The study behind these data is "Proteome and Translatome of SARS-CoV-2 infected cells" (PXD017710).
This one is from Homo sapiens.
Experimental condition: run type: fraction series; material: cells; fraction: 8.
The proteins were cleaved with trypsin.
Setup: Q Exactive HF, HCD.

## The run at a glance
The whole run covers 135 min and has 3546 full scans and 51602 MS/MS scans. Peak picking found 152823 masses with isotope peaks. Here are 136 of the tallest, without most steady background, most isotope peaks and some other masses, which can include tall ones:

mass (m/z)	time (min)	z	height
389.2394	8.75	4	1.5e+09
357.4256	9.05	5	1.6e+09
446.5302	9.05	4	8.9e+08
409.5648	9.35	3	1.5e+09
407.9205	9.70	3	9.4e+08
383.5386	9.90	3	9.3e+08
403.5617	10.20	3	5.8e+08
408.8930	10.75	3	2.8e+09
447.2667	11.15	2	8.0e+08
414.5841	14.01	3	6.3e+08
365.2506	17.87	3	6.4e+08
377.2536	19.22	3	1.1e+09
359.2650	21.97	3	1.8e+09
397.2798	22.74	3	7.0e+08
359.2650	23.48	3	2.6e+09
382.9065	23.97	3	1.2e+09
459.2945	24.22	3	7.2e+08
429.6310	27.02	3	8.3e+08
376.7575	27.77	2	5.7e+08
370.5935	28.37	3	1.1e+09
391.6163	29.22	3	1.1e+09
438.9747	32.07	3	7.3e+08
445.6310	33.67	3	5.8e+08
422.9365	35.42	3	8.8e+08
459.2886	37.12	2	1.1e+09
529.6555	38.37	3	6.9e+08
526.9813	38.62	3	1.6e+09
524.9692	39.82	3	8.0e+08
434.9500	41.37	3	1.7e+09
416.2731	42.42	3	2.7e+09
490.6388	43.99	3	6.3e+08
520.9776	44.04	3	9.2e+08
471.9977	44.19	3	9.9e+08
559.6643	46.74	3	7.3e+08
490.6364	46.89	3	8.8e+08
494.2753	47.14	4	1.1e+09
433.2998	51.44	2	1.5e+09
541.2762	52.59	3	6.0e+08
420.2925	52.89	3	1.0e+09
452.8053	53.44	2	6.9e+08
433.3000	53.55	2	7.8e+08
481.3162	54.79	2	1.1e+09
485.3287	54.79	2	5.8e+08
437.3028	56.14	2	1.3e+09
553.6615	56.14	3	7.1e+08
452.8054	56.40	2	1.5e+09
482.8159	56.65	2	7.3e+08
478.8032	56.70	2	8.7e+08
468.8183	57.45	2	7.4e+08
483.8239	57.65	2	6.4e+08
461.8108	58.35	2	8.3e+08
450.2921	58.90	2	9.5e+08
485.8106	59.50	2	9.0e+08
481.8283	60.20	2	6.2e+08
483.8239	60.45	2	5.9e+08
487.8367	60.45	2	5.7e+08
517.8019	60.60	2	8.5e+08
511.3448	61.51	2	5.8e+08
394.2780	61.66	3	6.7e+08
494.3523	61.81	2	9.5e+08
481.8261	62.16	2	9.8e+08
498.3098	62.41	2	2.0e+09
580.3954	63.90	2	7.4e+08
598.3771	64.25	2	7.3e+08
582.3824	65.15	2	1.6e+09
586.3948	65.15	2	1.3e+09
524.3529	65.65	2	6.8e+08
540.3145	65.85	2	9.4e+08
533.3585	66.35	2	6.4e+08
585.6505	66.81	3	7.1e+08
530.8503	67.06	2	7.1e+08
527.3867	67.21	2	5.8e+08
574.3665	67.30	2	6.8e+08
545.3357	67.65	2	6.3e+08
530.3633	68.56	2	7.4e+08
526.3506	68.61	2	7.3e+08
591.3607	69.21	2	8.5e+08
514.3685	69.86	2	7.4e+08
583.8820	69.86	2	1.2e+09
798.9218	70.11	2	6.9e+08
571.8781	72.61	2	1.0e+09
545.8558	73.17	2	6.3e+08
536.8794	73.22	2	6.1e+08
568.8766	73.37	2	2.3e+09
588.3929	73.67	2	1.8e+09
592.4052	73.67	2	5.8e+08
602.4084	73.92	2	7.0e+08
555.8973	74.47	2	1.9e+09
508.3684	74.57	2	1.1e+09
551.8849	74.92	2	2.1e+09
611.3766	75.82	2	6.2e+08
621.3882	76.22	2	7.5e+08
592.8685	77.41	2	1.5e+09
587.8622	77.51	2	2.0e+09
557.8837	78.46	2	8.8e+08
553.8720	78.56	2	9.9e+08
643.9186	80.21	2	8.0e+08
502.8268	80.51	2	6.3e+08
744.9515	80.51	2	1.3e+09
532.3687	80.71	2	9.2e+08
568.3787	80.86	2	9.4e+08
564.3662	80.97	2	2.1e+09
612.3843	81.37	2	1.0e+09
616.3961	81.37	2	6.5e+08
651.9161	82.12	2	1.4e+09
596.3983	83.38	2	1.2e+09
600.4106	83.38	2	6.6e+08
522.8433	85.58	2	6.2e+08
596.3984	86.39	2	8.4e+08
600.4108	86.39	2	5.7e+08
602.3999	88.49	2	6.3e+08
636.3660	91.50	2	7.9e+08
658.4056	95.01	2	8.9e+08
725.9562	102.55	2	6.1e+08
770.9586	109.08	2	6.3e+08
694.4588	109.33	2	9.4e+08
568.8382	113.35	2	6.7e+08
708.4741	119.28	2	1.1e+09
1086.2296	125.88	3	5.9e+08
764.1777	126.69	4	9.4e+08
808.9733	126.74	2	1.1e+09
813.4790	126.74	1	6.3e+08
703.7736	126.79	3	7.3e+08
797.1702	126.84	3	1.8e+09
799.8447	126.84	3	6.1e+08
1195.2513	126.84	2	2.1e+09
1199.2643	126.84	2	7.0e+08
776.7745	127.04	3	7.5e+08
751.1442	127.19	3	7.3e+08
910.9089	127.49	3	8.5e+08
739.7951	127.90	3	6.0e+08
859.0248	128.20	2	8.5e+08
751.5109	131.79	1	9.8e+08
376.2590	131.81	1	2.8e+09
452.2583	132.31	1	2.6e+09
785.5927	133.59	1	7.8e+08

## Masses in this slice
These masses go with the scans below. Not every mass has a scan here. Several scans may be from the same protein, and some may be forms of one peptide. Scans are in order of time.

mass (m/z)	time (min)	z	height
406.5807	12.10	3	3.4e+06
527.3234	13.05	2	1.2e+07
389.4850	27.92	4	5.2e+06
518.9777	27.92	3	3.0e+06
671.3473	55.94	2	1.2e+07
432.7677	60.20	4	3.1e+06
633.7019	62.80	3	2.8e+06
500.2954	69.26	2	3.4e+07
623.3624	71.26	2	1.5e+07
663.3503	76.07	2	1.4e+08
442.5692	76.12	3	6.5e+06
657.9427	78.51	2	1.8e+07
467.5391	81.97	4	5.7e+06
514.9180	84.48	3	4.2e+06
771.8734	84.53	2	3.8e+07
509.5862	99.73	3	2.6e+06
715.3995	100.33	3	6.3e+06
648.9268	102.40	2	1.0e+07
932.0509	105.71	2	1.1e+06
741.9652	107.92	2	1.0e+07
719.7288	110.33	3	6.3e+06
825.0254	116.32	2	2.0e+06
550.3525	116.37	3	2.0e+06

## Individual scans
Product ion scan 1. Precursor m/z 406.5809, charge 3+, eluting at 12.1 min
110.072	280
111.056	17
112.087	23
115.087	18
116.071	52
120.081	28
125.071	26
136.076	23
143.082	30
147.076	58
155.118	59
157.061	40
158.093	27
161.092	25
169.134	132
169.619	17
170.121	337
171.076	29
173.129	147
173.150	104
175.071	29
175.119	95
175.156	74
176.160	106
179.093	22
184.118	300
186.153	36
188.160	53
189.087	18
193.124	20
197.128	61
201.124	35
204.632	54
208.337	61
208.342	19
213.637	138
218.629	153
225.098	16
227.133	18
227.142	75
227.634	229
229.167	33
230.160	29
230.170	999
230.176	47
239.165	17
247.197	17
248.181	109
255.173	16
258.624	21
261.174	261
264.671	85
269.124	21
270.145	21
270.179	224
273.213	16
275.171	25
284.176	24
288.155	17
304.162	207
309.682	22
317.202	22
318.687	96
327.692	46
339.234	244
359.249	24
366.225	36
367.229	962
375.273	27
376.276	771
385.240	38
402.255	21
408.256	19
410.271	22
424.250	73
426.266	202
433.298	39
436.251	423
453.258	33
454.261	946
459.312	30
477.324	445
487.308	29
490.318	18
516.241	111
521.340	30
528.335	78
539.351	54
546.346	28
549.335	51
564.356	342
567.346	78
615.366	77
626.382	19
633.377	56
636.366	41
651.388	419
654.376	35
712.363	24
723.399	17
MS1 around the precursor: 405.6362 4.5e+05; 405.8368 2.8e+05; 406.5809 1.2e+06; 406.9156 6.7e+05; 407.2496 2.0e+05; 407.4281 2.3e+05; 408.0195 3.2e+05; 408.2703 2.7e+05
Best candidate: [+229.1629]-HSLSSTK[+229.1629] (prob. 99%)
Protein: Huntingtin (HTT, P42858)
Peak identities:
mz,ion
110.07,imm(H)
147.08,internal SS-CO
157.06,internal SS-H2O
161.09,internal ST-CO
171.08,internal ST-H2O
173.13,internal SL-CO
175.07,internal SS
184.12,b1^2+
189.09,internal ST
201.12,internal SL
218.63,b2-H2O^2+
227.63,b2^2+
230.16,y2-H2O^2+
230.17,intact tag
239.17,y2^2+
270.15,internal SLS-H2O
275.17,b3-H2O^2+
284.18,b3^2+
288.16,internal SLS
318.69,b4-H2O^2+
327.69,b4^2+
339.23,a1
359.25,y1-NH3
367.23,b1
376.28,y1
426.27,a2
436.25,b2-H2O
454.26,b2
459.31,y2-H2O
477.32,y2
539.35,a3
546.35,y3-H2O
549.34,b3-H2O
564.36,y3
567.35,b3
626.38,a4
633.38,y4-H2O
636.37,b4-H2O
651.39,y4
654.38,b4
723.40,b5-H2O

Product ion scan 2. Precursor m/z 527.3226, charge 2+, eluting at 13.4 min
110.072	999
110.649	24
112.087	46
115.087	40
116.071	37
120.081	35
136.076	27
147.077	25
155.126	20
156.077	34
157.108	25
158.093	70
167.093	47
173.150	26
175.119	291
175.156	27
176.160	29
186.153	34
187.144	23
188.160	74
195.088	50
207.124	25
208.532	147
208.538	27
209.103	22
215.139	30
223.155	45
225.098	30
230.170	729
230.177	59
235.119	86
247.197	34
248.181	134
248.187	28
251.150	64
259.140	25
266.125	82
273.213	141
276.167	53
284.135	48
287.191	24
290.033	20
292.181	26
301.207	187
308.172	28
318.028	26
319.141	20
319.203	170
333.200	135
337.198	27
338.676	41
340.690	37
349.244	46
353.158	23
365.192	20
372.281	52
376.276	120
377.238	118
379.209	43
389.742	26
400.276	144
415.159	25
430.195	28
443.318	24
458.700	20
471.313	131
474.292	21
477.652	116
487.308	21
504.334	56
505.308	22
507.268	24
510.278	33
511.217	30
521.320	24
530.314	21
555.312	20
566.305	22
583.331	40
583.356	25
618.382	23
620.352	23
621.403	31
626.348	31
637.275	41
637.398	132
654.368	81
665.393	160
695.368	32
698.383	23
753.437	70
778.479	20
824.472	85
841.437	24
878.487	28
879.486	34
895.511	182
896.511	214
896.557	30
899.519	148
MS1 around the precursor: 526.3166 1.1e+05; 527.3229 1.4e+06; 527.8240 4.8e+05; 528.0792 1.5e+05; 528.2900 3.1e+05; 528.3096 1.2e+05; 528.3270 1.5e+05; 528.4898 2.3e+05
Best candidate: [+229.1629]-AVAGHLTR (prob. 98%)
Protein: N-acetylglucosamine-1-phosphodiester alpha-N-acetylglucosaminidase (NAGPA, Q9UK23)
Peak identities:
mz,ion
110.07,imm(H)
112.09,imm(R-NH3)
157.11,y1-H2O
158.09,y1-NH3
175.12,y1
230.17,intact tag
259.14,y2-NH3
266.13,internal AGH
273.21,a1
276.17,y2
301.21,b1
308.17,internal GHL
333.20,b5^2+
365.19,internal VAGH
372.28,a2
379.21,internal AGHL
389.74,b6^2+
400.28,b2
443.32,a3
471.31,b3
566.31,y5-NH3
583.33,y5
637.40,a5
654.37,y6
665.39,b5
753.44,y7
778.48,b6

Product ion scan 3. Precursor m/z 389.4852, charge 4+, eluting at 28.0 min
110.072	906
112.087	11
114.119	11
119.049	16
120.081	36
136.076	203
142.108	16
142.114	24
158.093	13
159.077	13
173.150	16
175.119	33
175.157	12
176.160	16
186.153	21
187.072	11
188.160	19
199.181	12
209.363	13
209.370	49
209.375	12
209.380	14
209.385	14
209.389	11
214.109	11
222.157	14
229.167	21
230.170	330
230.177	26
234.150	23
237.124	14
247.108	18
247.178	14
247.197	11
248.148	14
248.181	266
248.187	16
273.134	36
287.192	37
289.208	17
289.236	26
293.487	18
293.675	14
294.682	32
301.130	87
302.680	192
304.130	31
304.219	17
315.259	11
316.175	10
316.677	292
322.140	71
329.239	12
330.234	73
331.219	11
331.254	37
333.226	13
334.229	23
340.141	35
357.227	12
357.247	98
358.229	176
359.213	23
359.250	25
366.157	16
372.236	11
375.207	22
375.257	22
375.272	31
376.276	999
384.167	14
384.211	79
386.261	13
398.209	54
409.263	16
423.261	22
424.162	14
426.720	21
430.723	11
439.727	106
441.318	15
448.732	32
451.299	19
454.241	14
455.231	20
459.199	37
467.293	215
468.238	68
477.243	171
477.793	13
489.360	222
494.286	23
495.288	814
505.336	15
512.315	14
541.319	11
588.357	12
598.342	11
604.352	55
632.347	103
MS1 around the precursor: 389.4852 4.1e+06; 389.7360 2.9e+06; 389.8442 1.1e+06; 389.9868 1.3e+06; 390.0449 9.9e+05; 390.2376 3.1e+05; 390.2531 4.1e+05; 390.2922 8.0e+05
Best candidate: [+229.1629]-GAHHYTGLLK[+229.1629] (prob. 99%)
Protein: Huntingtin (HTT, P42858)
Peak identities:
mz,ion
110.07,imm(H)
136.08,imm(Y)
159.08,internal TG
230.17,intact tag
248.15,b3^2+
273.13,internal HY-CO
287.19,b1
301.13,internal HY
304.13,internal YTG-H2O
316.68,b4^2+
322.14,internal YTG
330.23,y4^2+
358.23,b2
359.25,y1-NH3
376.28,y1
398.21,b5^2+
439.73,b6-H2O^2+
448.73,b6^2+
459.20,internal HYTG
467.29,a3
468.24,b7-H2O^2+
477.24,b7^2+
489.36,y2
495.29,b3
604.35,a4
632.35,b4

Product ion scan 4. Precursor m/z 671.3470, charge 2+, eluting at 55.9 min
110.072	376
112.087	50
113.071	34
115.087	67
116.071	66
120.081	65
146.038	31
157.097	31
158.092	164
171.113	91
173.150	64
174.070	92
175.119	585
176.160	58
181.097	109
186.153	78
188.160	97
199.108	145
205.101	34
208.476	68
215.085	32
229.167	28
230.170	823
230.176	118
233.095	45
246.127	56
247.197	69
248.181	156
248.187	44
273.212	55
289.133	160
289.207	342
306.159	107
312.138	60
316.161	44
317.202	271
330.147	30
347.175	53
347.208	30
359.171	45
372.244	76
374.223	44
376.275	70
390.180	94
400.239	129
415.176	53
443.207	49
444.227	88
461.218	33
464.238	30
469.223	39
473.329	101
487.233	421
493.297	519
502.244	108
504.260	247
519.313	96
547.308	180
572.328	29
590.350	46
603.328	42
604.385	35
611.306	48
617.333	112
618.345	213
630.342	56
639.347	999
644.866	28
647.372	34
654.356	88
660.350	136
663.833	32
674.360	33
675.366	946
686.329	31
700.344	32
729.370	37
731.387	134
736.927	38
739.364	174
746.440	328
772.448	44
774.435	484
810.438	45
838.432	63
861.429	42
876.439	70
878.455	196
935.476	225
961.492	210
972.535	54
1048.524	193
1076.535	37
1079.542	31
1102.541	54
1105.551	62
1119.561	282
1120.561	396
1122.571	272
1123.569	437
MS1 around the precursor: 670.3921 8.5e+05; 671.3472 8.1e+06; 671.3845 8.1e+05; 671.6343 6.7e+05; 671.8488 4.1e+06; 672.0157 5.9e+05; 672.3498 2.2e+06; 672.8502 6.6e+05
Best candidate: [+229.1629]-SM[+15.9949]FAGVPTMR (prob. 99%)
Protein: Surfeit locus protein 4 (SURF4, O15260)
Peak identities:
mz,ion
112.09,imm(R-NH3)
120.08,imm(F)
158.09,y1-NH3
175.12,y1
230.17,intact tag
289.13,y2-NH3
289.21,a1
306.16,y2
312.14,internal PTM-H2O
317.20,b1
330.15,internal PTM
390.18,y3-NH3
400.24,b2-CH4SO
464.24,b2
487.23,y4-NH3
504.26,y4
547.31,b3-CH4SO
603.33,y5
611.31,b3
618.35,b4-CH4SO
639.35,precursor-CH4SO^2+
660.35,y6
675.37,b5-CH4SO
731.39,y7
739.36,b5
774.44,b6-CH4SO
810.44,a6
838.43,b6
861.43,y8-NH3
878.46,y8
961.49,y9-CH4SO
972.54,b8-CH4SO

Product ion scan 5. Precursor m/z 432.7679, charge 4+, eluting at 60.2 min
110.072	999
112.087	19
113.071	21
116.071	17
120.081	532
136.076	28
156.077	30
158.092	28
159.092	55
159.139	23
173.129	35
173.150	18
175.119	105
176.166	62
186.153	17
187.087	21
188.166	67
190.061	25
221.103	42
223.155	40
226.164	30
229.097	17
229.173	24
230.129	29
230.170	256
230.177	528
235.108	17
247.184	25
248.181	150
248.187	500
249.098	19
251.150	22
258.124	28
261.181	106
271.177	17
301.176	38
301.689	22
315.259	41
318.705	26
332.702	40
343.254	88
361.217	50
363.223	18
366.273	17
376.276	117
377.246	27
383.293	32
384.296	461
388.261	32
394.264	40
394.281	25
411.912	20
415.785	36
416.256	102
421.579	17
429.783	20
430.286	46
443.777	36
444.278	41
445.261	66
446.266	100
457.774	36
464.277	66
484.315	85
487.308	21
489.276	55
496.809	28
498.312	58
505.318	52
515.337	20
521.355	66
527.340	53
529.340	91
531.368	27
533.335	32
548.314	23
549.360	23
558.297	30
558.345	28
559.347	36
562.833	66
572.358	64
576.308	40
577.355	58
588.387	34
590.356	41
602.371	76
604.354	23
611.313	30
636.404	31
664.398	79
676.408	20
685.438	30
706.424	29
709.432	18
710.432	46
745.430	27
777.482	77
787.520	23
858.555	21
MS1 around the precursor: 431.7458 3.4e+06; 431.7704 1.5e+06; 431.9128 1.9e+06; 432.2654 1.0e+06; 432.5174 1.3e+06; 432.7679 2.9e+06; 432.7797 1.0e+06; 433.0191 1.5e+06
Best candidate: [+229.1629]-LPSHLHLPPEK[+229.1629] isolated at M+2 (prob. 90%)
Protein: Huntingtin (HTT, P42858)
Peak identities:
mz,ion
110.07,imm(H)
230.17,intact tag
301.69,y3^2+
315.26,a1
332.70,b4^2+
343.25,b1
376.28,y1
457.77,b6^2+
487.31,y2-H2O
505.32,y2
527.34,b3
602.37,y3
636.40,a4
664.40,b4
777.48,b5

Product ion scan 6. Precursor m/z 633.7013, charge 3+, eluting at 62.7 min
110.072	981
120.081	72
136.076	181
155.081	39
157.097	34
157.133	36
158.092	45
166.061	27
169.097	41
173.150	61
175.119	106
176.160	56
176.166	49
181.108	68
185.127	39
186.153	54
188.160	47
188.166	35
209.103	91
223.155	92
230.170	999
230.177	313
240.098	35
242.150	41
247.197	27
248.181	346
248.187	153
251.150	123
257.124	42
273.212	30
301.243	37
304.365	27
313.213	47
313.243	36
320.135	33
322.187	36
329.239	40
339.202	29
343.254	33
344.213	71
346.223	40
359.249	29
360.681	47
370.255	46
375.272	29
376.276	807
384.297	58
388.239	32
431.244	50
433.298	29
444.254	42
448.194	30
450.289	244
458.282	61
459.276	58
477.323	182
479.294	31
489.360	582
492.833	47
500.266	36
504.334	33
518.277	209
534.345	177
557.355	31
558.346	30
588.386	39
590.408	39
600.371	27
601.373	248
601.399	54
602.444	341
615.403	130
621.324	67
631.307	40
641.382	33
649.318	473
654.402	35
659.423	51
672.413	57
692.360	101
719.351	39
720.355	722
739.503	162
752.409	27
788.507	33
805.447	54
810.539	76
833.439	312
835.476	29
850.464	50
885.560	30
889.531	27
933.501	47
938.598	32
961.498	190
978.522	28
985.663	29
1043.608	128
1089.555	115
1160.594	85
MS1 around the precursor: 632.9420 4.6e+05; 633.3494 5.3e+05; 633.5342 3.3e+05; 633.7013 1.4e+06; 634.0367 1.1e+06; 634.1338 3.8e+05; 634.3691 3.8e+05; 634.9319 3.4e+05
Best candidate: [+229.1629]-NSSMALQQAHLLK[+229.1629] (prob. 99%)
Protein: Huntingtin (HTT, P42858)
Peak identities:
mz,ion
110.07,imm(H)
157.13,internal AL-CO
181.11,internal AH-CO
185.13,internal AL
209.10,internal AH
223.16,internal HL-CO
230.17,intact tag
242.15,internal LQ
251.15,internal HL
257.12,internal QQ
322.19,internal AHL
344.21,b1
359.25,y1-NH3
370.26,y4^2+
376.28,y1
431.24,b2
489.36,y2
500.27,b3-H2O
518.28,b3
602.44,y3
621.32,a4
631.31,b4-H2O
649.32,b4
692.36,a5
720.36,b5
739.50,y4
805.45,a6
810.54,y5
833.44,b6
933.50,a7
938.60,y6
961.50,b7
1089.56,b8
1160.59,b9

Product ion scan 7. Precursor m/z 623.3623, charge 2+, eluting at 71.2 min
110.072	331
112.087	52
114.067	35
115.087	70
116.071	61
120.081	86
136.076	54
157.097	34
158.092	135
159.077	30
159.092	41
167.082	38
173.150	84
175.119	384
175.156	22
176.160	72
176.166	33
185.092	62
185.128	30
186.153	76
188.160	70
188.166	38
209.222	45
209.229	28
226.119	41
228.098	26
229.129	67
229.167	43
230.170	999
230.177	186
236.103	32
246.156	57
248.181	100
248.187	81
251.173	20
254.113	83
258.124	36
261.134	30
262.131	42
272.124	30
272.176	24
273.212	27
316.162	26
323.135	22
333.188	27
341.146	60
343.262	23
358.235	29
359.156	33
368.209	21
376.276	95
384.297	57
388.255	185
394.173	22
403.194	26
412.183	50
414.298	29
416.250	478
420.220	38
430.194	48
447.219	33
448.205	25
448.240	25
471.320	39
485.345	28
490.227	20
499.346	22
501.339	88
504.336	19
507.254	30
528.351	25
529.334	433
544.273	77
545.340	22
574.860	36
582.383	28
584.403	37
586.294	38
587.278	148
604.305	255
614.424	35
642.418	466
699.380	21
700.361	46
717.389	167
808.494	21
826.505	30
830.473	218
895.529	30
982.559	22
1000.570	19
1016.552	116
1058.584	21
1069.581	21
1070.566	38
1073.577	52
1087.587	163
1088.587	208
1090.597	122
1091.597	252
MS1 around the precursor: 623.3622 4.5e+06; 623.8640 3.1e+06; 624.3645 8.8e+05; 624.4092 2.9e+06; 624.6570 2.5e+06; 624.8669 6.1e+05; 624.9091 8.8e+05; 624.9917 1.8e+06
Best candidate: [+229.1629]-WILPSSSAR (prob. 99%)
Protein: Huntingtin (HTT, P42858)
Peak identities:
mz,ion
112.09,imm(R-NH3)
157.10,internal PS-CO
158.09,y1-NH3
159.08,internal SA
159.09,imm(W)
167.08,internal PS-H2O
175.12,y1
185.09,internal PS
229.13,y2-NH3
230.17,intact tag
246.16,y2
254.11,internal PSS-H2O
272.12,internal PSS
316.16,y3-NH3
333.19,y3
359.16,internal PSSS
388.26,a1
403.19,y4-NH3
416.25,b1
420.22,y4
430.19,internal PSSSA
490.23,y5-NH3
501.34,a2
507.25,y5
529.33,b2
586.29,y6-H2O
587.28,y6-NH3
604.31,y6
614.42,a3
642.42,b3
699.38,y7-H2O
700.36,y7-NH3
717.39,y7
808.49,b5-H2O
826.51,b5
830.47,y8
895.53,b6-H2O
982.56,b7-H2O
1000.57,b7

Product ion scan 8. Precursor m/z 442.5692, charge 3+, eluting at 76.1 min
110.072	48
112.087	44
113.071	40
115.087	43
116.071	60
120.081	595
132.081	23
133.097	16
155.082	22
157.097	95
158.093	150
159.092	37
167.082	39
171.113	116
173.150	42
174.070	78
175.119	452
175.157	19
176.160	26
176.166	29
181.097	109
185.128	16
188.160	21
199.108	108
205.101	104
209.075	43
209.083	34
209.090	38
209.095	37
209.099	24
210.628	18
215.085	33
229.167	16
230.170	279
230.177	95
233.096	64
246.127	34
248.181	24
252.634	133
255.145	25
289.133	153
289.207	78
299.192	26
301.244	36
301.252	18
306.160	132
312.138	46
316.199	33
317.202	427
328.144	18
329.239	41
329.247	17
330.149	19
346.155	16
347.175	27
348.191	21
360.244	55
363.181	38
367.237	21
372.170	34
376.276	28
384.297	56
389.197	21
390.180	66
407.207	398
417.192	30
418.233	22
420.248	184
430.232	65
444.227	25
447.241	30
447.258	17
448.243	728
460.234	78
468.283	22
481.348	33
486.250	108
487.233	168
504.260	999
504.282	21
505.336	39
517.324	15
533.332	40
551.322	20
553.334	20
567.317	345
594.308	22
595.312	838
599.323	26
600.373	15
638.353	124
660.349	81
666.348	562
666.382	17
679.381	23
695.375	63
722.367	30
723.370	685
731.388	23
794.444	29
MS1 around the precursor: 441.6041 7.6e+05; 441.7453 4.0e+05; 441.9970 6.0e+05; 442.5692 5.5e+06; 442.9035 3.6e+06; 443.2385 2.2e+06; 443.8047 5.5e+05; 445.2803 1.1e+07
Compared with scan 4, this peptide measures about 15.99 Da lighter. Shared peaks include scan 4's b1, y1, y2, y4, y6 and y7. Moved by the same mass: scan 4's b2 to 448.24, b3 to 595.31, b5 to 723.37.
Best candidate: [+229.1629]-SMFAGVPTMR (prob. 99%)
Protein: Surfeit locus protein 4 (SURF4, O15260)
Peak identities:
mz,ion
112.09,imm(R-NH3)
120.08,imm(F)
157.10,internal GV
158.09,y1-NH3
171.11,internal PT-CO
175.12,y1
181.10,internal PT-H2O
199.11,internal PT
205.10,internal TM-CO
215.09,internal TM-H2O
230.17,intact tag
233.10,internal TM
252.63,y4^2+
289.13,y2-NH3
289.21,a1
306.16,y2
312.14,internal PTM-H2O
317.20,b1
330.15,internal PTM
389.20,y3-H2O
390.18,y3-NH3
407.21,y3
420.25,a2
430.23,b2-H2O
448.24,b2
486.25,y4-H2O
487.23,y4-NH3
504.26,y4
567.32,a3
595.31,b3
638.35,a4
660.35,y6
666.35,b4
695.38,a5
723.37,b5
731.39,y7

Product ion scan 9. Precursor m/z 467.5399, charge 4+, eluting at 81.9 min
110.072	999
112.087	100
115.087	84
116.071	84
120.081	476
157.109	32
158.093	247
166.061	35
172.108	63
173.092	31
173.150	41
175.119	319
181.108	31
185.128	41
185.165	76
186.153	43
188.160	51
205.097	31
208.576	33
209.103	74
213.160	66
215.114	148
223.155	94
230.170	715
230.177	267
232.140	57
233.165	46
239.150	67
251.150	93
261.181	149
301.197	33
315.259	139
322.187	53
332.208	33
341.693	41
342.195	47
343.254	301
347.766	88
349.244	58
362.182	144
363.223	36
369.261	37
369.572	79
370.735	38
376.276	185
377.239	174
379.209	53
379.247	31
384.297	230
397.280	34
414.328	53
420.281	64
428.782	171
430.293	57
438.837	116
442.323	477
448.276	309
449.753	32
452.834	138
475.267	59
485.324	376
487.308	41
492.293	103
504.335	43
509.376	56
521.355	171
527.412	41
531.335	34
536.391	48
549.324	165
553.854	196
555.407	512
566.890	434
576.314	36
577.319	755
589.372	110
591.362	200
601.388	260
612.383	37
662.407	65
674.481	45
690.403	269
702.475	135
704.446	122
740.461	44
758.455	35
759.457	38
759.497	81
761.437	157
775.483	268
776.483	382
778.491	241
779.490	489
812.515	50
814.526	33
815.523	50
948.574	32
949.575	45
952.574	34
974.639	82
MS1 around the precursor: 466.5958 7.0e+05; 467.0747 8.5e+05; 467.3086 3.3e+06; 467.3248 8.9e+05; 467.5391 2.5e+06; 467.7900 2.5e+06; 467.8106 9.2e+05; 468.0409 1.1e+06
Best candidate: [+229.1629]-FAELAHLVRPQK[+229.1629] (prob. 99%)
Protein: Huntingtin (HTT, P42858)
Peak identities:
mz,ion
110.07,imm(H)
112.09,imm(R-NH3)
120.08,imm(F)
230.17,intact tag
301.20,y3^2+
322.19,internal LAH
349.24,a1
369.26,internal LVR
369.57,y7^3+
370.74,y4-NH3^2+
376.28,y1
377.24,b1
379.25,y4^2+
420.28,a2
428.78,y5^2+
448.28,b2
449.75,b6^2+
485.32,y6^2+
487.31,y2-NH3
504.34,y2
549.32,a3
553.85,y7^2+
577.32,b3
589.37,y8^2+
601.39,y3
662.41,a4
690.40,b4
740.46,y4-NH3
761.44,b5

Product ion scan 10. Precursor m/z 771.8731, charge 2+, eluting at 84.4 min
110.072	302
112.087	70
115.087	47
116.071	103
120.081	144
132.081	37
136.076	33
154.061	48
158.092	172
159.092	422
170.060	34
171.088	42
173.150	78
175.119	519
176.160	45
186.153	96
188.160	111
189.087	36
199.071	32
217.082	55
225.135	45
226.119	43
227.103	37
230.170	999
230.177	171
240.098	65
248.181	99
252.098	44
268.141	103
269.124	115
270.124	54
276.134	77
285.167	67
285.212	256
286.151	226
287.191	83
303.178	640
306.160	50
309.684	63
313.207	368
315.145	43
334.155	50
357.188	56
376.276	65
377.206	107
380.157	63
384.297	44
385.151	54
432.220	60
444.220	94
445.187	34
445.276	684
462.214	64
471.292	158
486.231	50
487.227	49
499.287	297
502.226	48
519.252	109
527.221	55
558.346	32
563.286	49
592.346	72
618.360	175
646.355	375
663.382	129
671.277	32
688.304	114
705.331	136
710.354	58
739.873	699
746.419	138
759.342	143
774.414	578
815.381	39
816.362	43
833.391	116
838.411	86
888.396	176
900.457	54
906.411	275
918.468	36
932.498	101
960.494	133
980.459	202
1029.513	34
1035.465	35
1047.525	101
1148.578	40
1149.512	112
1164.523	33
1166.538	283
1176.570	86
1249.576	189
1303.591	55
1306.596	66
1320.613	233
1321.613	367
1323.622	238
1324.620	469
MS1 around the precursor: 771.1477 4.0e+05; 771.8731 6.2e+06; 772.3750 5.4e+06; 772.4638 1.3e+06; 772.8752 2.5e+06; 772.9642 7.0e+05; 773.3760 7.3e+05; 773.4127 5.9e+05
Best candidate: [+229.1629]-M[+15.9949]WFQWSEQR (prob. 99%)
Protein: Surfeit locus protein 4 (SURF4, O15260)
Peak identities:
mz,ion
112.09,imm(R-NH3)
120.08,imm(F)
158.09,y1-NH3
159.09,imm(W)
175.12,y1
230.17,intact tag
285.17,y2-H2O
286.15,y2-NH3
303.18,y2
377.21,b1
432.22,y3
462.21,internal WFQ
499.29,b2-CH4SO
502.23,y4-NH3
519.25,y4
563.29,b2
646.36,b3-CH4SO
688.30,y5-NH3
705.33,y5
710.35,b3
739.87,precursor-CH4SO^2+
774.41,b4-CH4SO
815.38,y6-H2O
816.36,y6-NH3
833.39,y6
838.41,b4
960.49,b5-CH4SO
980.46,y7
1047.53,b6-CH4SO
1149.51,y8-NH3
1166.54,y8
1176.57,b7-CH4SO

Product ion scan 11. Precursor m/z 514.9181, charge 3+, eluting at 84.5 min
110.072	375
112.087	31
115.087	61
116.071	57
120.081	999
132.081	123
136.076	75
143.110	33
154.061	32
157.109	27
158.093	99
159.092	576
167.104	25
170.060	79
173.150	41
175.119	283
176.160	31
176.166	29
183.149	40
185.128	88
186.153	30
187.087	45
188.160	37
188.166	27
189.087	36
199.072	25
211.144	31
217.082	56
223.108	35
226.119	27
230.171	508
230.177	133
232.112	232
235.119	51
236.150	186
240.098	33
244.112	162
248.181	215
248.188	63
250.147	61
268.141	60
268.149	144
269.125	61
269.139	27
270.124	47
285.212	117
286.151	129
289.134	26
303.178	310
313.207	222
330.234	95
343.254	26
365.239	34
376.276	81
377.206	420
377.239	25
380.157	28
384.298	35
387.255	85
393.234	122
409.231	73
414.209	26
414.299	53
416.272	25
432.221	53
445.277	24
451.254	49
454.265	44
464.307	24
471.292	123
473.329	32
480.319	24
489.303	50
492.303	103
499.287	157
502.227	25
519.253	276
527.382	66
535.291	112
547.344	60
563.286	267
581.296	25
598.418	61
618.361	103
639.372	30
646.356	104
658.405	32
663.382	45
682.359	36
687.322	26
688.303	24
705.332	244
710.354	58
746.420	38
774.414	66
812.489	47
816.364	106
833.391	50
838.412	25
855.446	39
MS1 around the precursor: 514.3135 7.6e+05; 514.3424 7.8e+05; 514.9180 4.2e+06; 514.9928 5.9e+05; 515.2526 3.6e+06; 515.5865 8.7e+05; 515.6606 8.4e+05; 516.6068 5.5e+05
Same neutral mass as scan 10, in a different charge state and at about the same time. The peaks in common include that scan's b3, b4, y1, y2, y3, y4, y5 and y6.
Best candidate: [+229.1629]-M[+15.9949]WFQWSEQR (prob. 99%)
Protein: Surfeit locus protein 4 (SURF4, O15260)
Peak identities:
mz,ion
112.09,imm(R-NH3)
120.08,imm(F)
157.11,y1-H2O
158.09,y1-NH3
159.09,imm(W)
175.12,y1
189.09,internal SE-CO
199.07,internal SE-H2O
217.08,internal SE
230.17,intact tag
286.15,y2-NH3
303.18,y2
377.21,b1
414.21,y3-H2O
432.22,y3
499.29,b2-CH4SO
502.23,y4-NH3
519.25,y4
535.29,a2
563.29,b2
646.36,b3-CH4SO
682.36,a3
687.32,y5-H2O
688.30,y5-NH3
705.33,y5
710.35,b3
774.41,b4-CH4SO
816.36,y6-NH3
833.39,y6
838.41,b4

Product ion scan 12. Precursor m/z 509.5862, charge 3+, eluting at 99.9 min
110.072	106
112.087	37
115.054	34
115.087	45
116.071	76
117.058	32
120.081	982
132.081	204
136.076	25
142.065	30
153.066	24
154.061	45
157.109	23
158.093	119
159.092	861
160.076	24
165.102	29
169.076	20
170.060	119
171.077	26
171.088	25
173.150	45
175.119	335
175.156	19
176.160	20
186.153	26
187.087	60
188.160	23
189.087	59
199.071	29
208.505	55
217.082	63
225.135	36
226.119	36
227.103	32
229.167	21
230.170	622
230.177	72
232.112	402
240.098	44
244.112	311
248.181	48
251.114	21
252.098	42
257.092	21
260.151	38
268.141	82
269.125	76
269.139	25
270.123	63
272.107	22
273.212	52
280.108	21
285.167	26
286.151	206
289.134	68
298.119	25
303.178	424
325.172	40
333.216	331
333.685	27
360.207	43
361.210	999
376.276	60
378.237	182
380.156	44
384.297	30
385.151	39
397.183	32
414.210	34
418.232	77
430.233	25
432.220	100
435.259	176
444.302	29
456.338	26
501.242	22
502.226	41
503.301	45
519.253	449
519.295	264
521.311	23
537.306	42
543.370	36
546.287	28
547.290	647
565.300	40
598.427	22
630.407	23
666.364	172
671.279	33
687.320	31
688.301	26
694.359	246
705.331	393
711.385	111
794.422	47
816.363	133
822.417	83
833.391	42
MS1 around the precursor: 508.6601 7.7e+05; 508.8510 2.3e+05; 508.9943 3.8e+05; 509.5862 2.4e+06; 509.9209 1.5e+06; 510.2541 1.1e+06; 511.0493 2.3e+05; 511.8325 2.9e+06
Relative to scan 10, this peptide measures about 15.99 Da lighter. Shared peaks include that scan's y1, y2, y3, y4, y5 and y6. Shifted by that mass: that scan's b1 to 361.21, b2 to 547.29, b3 to 694.36, b4 to 822.42.
Best candidate: [+229.1629]-MWFQWSEQR (prob. 99%)
Protein: Surfeit locus protein 4 (SURF4, O15260)
Peak identities:
mz,ion
112.09,imm(R-NH3)
120.08,imm(F)
157.11,y1-H2O
158.09,y1-NH3
159.09,imm(W)
175.12,y1
189.09,internal SE-CO
199.07,internal SE-H2O
217.08,internal SE
230.17,intact tag
285.17,y2-H2O
286.15,y2-NH3
303.18,y2
333.22,a1
361.21,b1
414.21,y3-H2O
432.22,y3
501.24,y4-H2O
502.23,y4-NH3
519.25,y4
519.30,a2
547.29,b2
666.36,a3
687.32,y5-H2O
688.30,y5-NH3
694.36,b3
705.33,y5
794.42,a4
816.36,y6-NH3
822.42,b4
833.39,y6

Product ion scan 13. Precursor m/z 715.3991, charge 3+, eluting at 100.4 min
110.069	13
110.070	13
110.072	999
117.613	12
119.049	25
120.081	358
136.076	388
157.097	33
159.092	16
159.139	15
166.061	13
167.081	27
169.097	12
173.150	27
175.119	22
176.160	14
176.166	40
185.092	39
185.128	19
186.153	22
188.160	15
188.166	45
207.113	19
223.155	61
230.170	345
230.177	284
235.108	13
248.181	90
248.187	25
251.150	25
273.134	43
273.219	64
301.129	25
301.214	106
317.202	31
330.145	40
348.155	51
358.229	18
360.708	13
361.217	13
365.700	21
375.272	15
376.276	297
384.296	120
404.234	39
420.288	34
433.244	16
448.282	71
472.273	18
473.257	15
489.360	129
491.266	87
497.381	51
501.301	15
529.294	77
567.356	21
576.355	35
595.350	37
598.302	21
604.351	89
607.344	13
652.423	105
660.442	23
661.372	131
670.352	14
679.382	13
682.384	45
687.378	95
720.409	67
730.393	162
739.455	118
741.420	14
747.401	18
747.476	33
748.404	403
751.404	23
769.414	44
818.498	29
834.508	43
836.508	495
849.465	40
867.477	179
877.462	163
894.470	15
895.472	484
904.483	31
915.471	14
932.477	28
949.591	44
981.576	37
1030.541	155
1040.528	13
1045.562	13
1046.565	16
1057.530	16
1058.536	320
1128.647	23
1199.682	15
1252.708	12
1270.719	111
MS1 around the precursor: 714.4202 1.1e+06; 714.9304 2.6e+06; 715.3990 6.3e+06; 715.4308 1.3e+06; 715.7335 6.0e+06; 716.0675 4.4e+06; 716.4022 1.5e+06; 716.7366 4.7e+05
Best candidate: [+229.1629]-SSSLGSFYHLPSYLK[+229.1629] (prob. 99%)
Protein: Huntingtin (HTT, P42858)
Peak identities:
mz,ion
110.07,imm(H)
120.08,imm(F)
136.08,imm(Y)
157.10,internal PS-CO
167.08,internal PS-H2O
185.09,internal PS
207.11,internal SF-CO
223.16,internal HL-CO
230.17,intact tag
235.11,internal SF
251.15,internal HL
273.13,internal YH-CO
301.13,internal YH
317.20,b1
330.15,internal PSY-H2O
348.16,internal PSY
376.28,y1
404.23,b2
473.26,b3-H2O
489.36,y2
491.27,b3
576.36,a4
598.30,b9^2+
604.35,b4
652.42,y3
661.37,b5
720.41,a6
730.39,b6-H2O
739.46,y4
748.40,b6
818.50,y5-H2O
836.51,y5
867.48,a7
877.46,b7-H2O
895.47,b7
949.59,y6
1030.54,a8
1040.53,b8-H2O
1058.54,b8

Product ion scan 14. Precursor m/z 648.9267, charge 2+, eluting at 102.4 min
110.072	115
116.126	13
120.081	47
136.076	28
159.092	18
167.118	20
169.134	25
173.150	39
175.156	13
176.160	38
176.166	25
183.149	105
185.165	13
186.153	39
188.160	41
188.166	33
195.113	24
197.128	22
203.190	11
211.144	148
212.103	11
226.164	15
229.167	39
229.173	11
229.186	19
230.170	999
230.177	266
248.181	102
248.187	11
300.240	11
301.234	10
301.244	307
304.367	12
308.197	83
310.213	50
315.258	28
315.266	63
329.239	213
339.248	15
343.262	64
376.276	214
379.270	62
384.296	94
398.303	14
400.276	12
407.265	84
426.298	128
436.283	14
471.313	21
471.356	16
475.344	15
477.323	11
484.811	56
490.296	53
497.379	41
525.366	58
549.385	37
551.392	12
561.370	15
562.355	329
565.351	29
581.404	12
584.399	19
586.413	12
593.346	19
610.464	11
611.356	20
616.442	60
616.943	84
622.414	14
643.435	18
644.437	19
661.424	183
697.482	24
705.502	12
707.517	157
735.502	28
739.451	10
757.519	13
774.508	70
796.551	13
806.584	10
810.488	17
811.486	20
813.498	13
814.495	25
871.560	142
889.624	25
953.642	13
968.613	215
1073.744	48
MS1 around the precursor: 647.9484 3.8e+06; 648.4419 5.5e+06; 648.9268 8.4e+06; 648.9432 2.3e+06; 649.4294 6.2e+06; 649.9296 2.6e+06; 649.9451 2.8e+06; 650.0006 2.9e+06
Best candidate: [+229.1629]-VPPLVWK[+229.1629] (prob. 99%)
Protein: Huntingtin (HTT, P42858)
Peak identities:
mz,ion
159.09,imm(W)
230.17,intact tag
301.24,a1
308.20,internal PPL
310.21,internal PLV
329.24,b1
376.28,y1
407.27,internal PPLV
436.28,y5^2+
484.81,y6^2+
562.36,y2
593.35,internal PPLVW
661.42,y3
735.50,b5
774.51,y4
871.56,y5
968.61,y6

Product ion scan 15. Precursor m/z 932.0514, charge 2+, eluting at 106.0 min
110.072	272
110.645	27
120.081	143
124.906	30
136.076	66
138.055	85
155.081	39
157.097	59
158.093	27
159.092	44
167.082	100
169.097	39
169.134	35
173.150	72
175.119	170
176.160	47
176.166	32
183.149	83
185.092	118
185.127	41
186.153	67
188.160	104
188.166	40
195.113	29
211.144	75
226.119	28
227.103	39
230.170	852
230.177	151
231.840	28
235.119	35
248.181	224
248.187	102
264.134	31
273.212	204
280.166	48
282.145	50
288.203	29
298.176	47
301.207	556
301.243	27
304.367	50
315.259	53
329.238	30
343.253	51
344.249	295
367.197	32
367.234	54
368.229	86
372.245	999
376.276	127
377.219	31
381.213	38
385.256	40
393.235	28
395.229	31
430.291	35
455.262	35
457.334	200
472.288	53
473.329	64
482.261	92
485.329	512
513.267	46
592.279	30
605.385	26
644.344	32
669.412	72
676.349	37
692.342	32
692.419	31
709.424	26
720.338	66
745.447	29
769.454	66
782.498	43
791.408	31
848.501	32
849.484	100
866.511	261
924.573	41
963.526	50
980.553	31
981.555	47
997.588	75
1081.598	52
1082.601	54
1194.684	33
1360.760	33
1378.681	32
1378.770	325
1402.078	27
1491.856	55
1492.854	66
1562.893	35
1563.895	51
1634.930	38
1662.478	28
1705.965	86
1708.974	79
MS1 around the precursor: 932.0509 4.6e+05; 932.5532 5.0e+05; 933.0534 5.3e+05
Best candidate: [+229.1629]-AALPSLTNPPSLSPIR (prob. 99%)
Protein: Huntingtin (HTT, P42858)
Peak identities:
mz,ion
157.10,internal PS-CO
158.09,y1-NH3
167.08,internal PS-H2O
175.12,y1
183.15,internal LP-CO
185.09,internal PS
185.13,internal AL
195.11,internal PP
211.14,internal LP
230.17,intact tag
264.13,internal PPS-H2O
273.21,a1
280.17,internal LPS-H2O
282.15,internal PPS
288.20,y2
298.18,internal LPS
301.21,b1
344.25,a2
368.23,y3-NH3
372.25,b2
385.26,y3
395.23,internal PPSL
455.26,y4-NH3
457.33,a3
472.29,y4
482.26,internal PPSLS
485.33,b3
513.27,internal PSLTN
669.41,b5
769.45,y7
782.50,b6
848.50,y8-H2O
849.48,y8-NH3
866.51,y8
963.53,y9-NH3
980.55,y9
997.59,b8
1081.60,y10
1082.60,y10 isotope
1194.68,y11
1360.76,y13-H2O
1378.77,y13
1491.86,y14
1492.85,y14 isotope
1562.89,y15
1563.90,y15 isotope

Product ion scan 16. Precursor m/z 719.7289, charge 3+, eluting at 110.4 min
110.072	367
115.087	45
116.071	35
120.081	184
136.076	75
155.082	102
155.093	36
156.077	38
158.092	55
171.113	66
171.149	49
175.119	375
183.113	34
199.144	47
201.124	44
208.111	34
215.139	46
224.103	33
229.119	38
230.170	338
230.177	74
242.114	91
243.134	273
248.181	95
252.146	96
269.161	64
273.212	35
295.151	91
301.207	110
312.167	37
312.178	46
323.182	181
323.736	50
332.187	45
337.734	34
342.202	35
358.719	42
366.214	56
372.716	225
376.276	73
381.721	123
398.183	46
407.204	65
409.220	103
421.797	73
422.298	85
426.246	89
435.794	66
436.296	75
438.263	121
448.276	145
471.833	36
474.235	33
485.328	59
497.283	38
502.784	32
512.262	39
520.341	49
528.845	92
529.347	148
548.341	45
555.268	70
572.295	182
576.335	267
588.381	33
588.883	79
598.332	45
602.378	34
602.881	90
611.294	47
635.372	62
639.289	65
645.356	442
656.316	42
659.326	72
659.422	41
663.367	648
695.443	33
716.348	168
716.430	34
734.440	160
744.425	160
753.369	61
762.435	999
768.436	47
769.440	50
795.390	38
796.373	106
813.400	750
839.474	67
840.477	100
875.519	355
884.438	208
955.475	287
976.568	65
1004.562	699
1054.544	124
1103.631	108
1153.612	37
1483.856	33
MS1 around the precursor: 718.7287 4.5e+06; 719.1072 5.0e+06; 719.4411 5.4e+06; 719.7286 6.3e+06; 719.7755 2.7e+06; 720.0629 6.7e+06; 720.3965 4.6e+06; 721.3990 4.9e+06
Best candidate: [+229.1629]-AFQSVLEVVAAPGSPYHR (prob. 99%)
Protein: Huntingtin (HTT, P42858)
Peak identities:
mz,ion
110.07,imm(H)
120.08,imm(F)
136.08,imm(Y)
155.08,internal PG
158.09,y1-NH3
171.11,internal VA
171.15,internal VV-CO
175.12,y1
199.14,internal VV
201.12,internal EV-CO
215.14,internal LE-CO
224.10,internal PGS-H2O
229.12,internal EV
230.17,intact tag
242.11,internal PGS
243.13,internal LE
273.21,a1
295.15,y2-NH3
301.21,b1
312.18,y2
342.20,internal VLE
398.18,internal PYH
407.20,y7^2+
448.28,b2
548.34,a3
555.27,y4-NH3
572.30,y4
576.34,b3
635.37,a4
639.29,internal PGSPYH
645.36,b4-H2O
659.33,y5
663.37,b4
716.35,y6
734.44,a5
744.43,b5-H2O
762.44,b5
795.39,y7-H2O
796.37,y7-NH3
813.40,y7
875.52,b6
884.44,y8
955.48,y9
976.57,a7
1004.56,b7
1054.54,y10
1103.63,b8
1153.61,y11

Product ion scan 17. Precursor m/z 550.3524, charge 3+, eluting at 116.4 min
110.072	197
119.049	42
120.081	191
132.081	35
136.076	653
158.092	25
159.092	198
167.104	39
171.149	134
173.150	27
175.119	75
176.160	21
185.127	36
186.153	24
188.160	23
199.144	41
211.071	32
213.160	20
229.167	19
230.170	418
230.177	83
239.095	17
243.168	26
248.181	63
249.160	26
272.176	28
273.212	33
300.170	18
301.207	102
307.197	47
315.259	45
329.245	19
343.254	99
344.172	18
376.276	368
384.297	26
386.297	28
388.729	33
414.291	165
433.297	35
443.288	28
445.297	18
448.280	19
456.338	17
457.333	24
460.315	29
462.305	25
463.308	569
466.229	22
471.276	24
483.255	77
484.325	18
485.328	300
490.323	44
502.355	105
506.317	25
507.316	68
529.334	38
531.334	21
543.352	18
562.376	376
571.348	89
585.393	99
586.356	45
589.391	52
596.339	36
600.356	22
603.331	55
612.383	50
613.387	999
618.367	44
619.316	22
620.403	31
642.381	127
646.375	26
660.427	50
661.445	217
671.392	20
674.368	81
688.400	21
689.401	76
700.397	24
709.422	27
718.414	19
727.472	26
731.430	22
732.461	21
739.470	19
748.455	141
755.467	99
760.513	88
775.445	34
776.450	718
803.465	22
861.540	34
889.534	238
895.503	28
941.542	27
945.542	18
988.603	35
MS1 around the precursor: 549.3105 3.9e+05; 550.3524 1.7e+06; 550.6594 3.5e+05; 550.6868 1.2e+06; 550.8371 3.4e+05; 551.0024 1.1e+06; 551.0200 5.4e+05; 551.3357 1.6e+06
Best candidate: [+229.1629]-ALAQYLVVVSK[+229.1629] (prob. 99%)
Protein: Huntingtin (HTT, P42858)
Peak identities:
mz,ion
136.08,imm(Y)
171.15,internal VV-CO
185.13,internal LA
199.14,internal VV
213.16,internal LV
230.17,intact tag
273.21,a1
301.21,b1
376.28,y1
386.30,a2
414.29,b2
445.30,y2-H2O
457.33,a3
463.31,y2
485.33,b3
562.38,y3
585.39,a4
613.39,b4
661.45,y4
760.51,y5
776.45,b5
861.54,a6
889.53,b6
988.60,b7
Looks chimeric with: [+229.1629]-TSLSALTQLMK[+229.1629] (3+), giving y2 507.32, b3 531.33, b4 618.37, y3 620.40, b5 689.40, y4 748.46

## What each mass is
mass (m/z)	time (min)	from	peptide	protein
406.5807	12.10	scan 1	[+229.1629]-HSLSSTK[+229.1629]	HTT
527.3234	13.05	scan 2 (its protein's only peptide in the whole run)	[+229.1629]-AVAGHLTR	NAGPA (rests on one peptide)
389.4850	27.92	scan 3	[+229.1629]-GAHHYTGLLK[+229.1629]	HTT
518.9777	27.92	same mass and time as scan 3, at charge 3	[+229.1629]-GAHHYTGLLK[+229.1629]	HTT
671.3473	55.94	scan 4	[+229.1629]-SM[+15.9949]FAGVPTMR	SURF4
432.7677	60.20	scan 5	[+229.1629]-LPSHLHLPPEK[+229.1629] isolated at M+2	HTT
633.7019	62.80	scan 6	[+229.1629]-NSSMALQQAHLLK[+229.1629]	HTT
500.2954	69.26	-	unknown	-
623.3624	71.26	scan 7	[+229.1629]-WILPSSSAR	HTT
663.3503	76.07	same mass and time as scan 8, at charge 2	[+229.1629]-SMFAGVPTMR	SURF4
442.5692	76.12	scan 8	[+229.1629]-SMFAGVPTMR	SURF4
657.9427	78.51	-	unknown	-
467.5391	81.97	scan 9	[+229.1629]-FAELAHLVRPQK[+229.1629]	HTT
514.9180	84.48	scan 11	[+229.1629]-M[+15.9949]WFQWSEQR	SURF4
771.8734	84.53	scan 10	[+229.1629]-M[+15.9949]WFQWSEQR	SURF4
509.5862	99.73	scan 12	[+229.1629]-MWFQWSEQR	SURF4
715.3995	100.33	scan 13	[+229.1629]-SSSLGSFYHLPSYLK[+229.1629]	HTT
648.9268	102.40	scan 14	[+229.1629]-VPPLVWK[+229.1629]	HTT
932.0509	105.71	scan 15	[+229.1629]-AALPSLTNPPSLSPIR	HTT
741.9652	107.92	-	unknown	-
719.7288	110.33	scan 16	[+229.1629]-AFQSVLEVVAAPGSPYHR	HTT
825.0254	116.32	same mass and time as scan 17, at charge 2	[+229.1629]-ALAQYLVVVSK[+229.1629]	HTT
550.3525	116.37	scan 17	[+229.1629]-ALAQYLVVVSK[+229.1629]	HTT

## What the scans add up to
- Scans 1, 3, 5, 6, 7, 9, 13, 14, 15, 16 and 17: 11 peptides of Huntingtin (HTT, P42858). These scans cover residues 190-201, 619-631, 893-902, 1167-1182, 1224-1238, 1861-1867, 2224-2245, 2411-2417, 2682-2690 and 3111-3128 of its 3142 residues.
- Scans 4, 8, 10, 11 and 12: 2 peptides of Surfeit locus protein 4 (SURF4, O15260). These scans cover residues 44-52 and 140-149 of its 269 residues.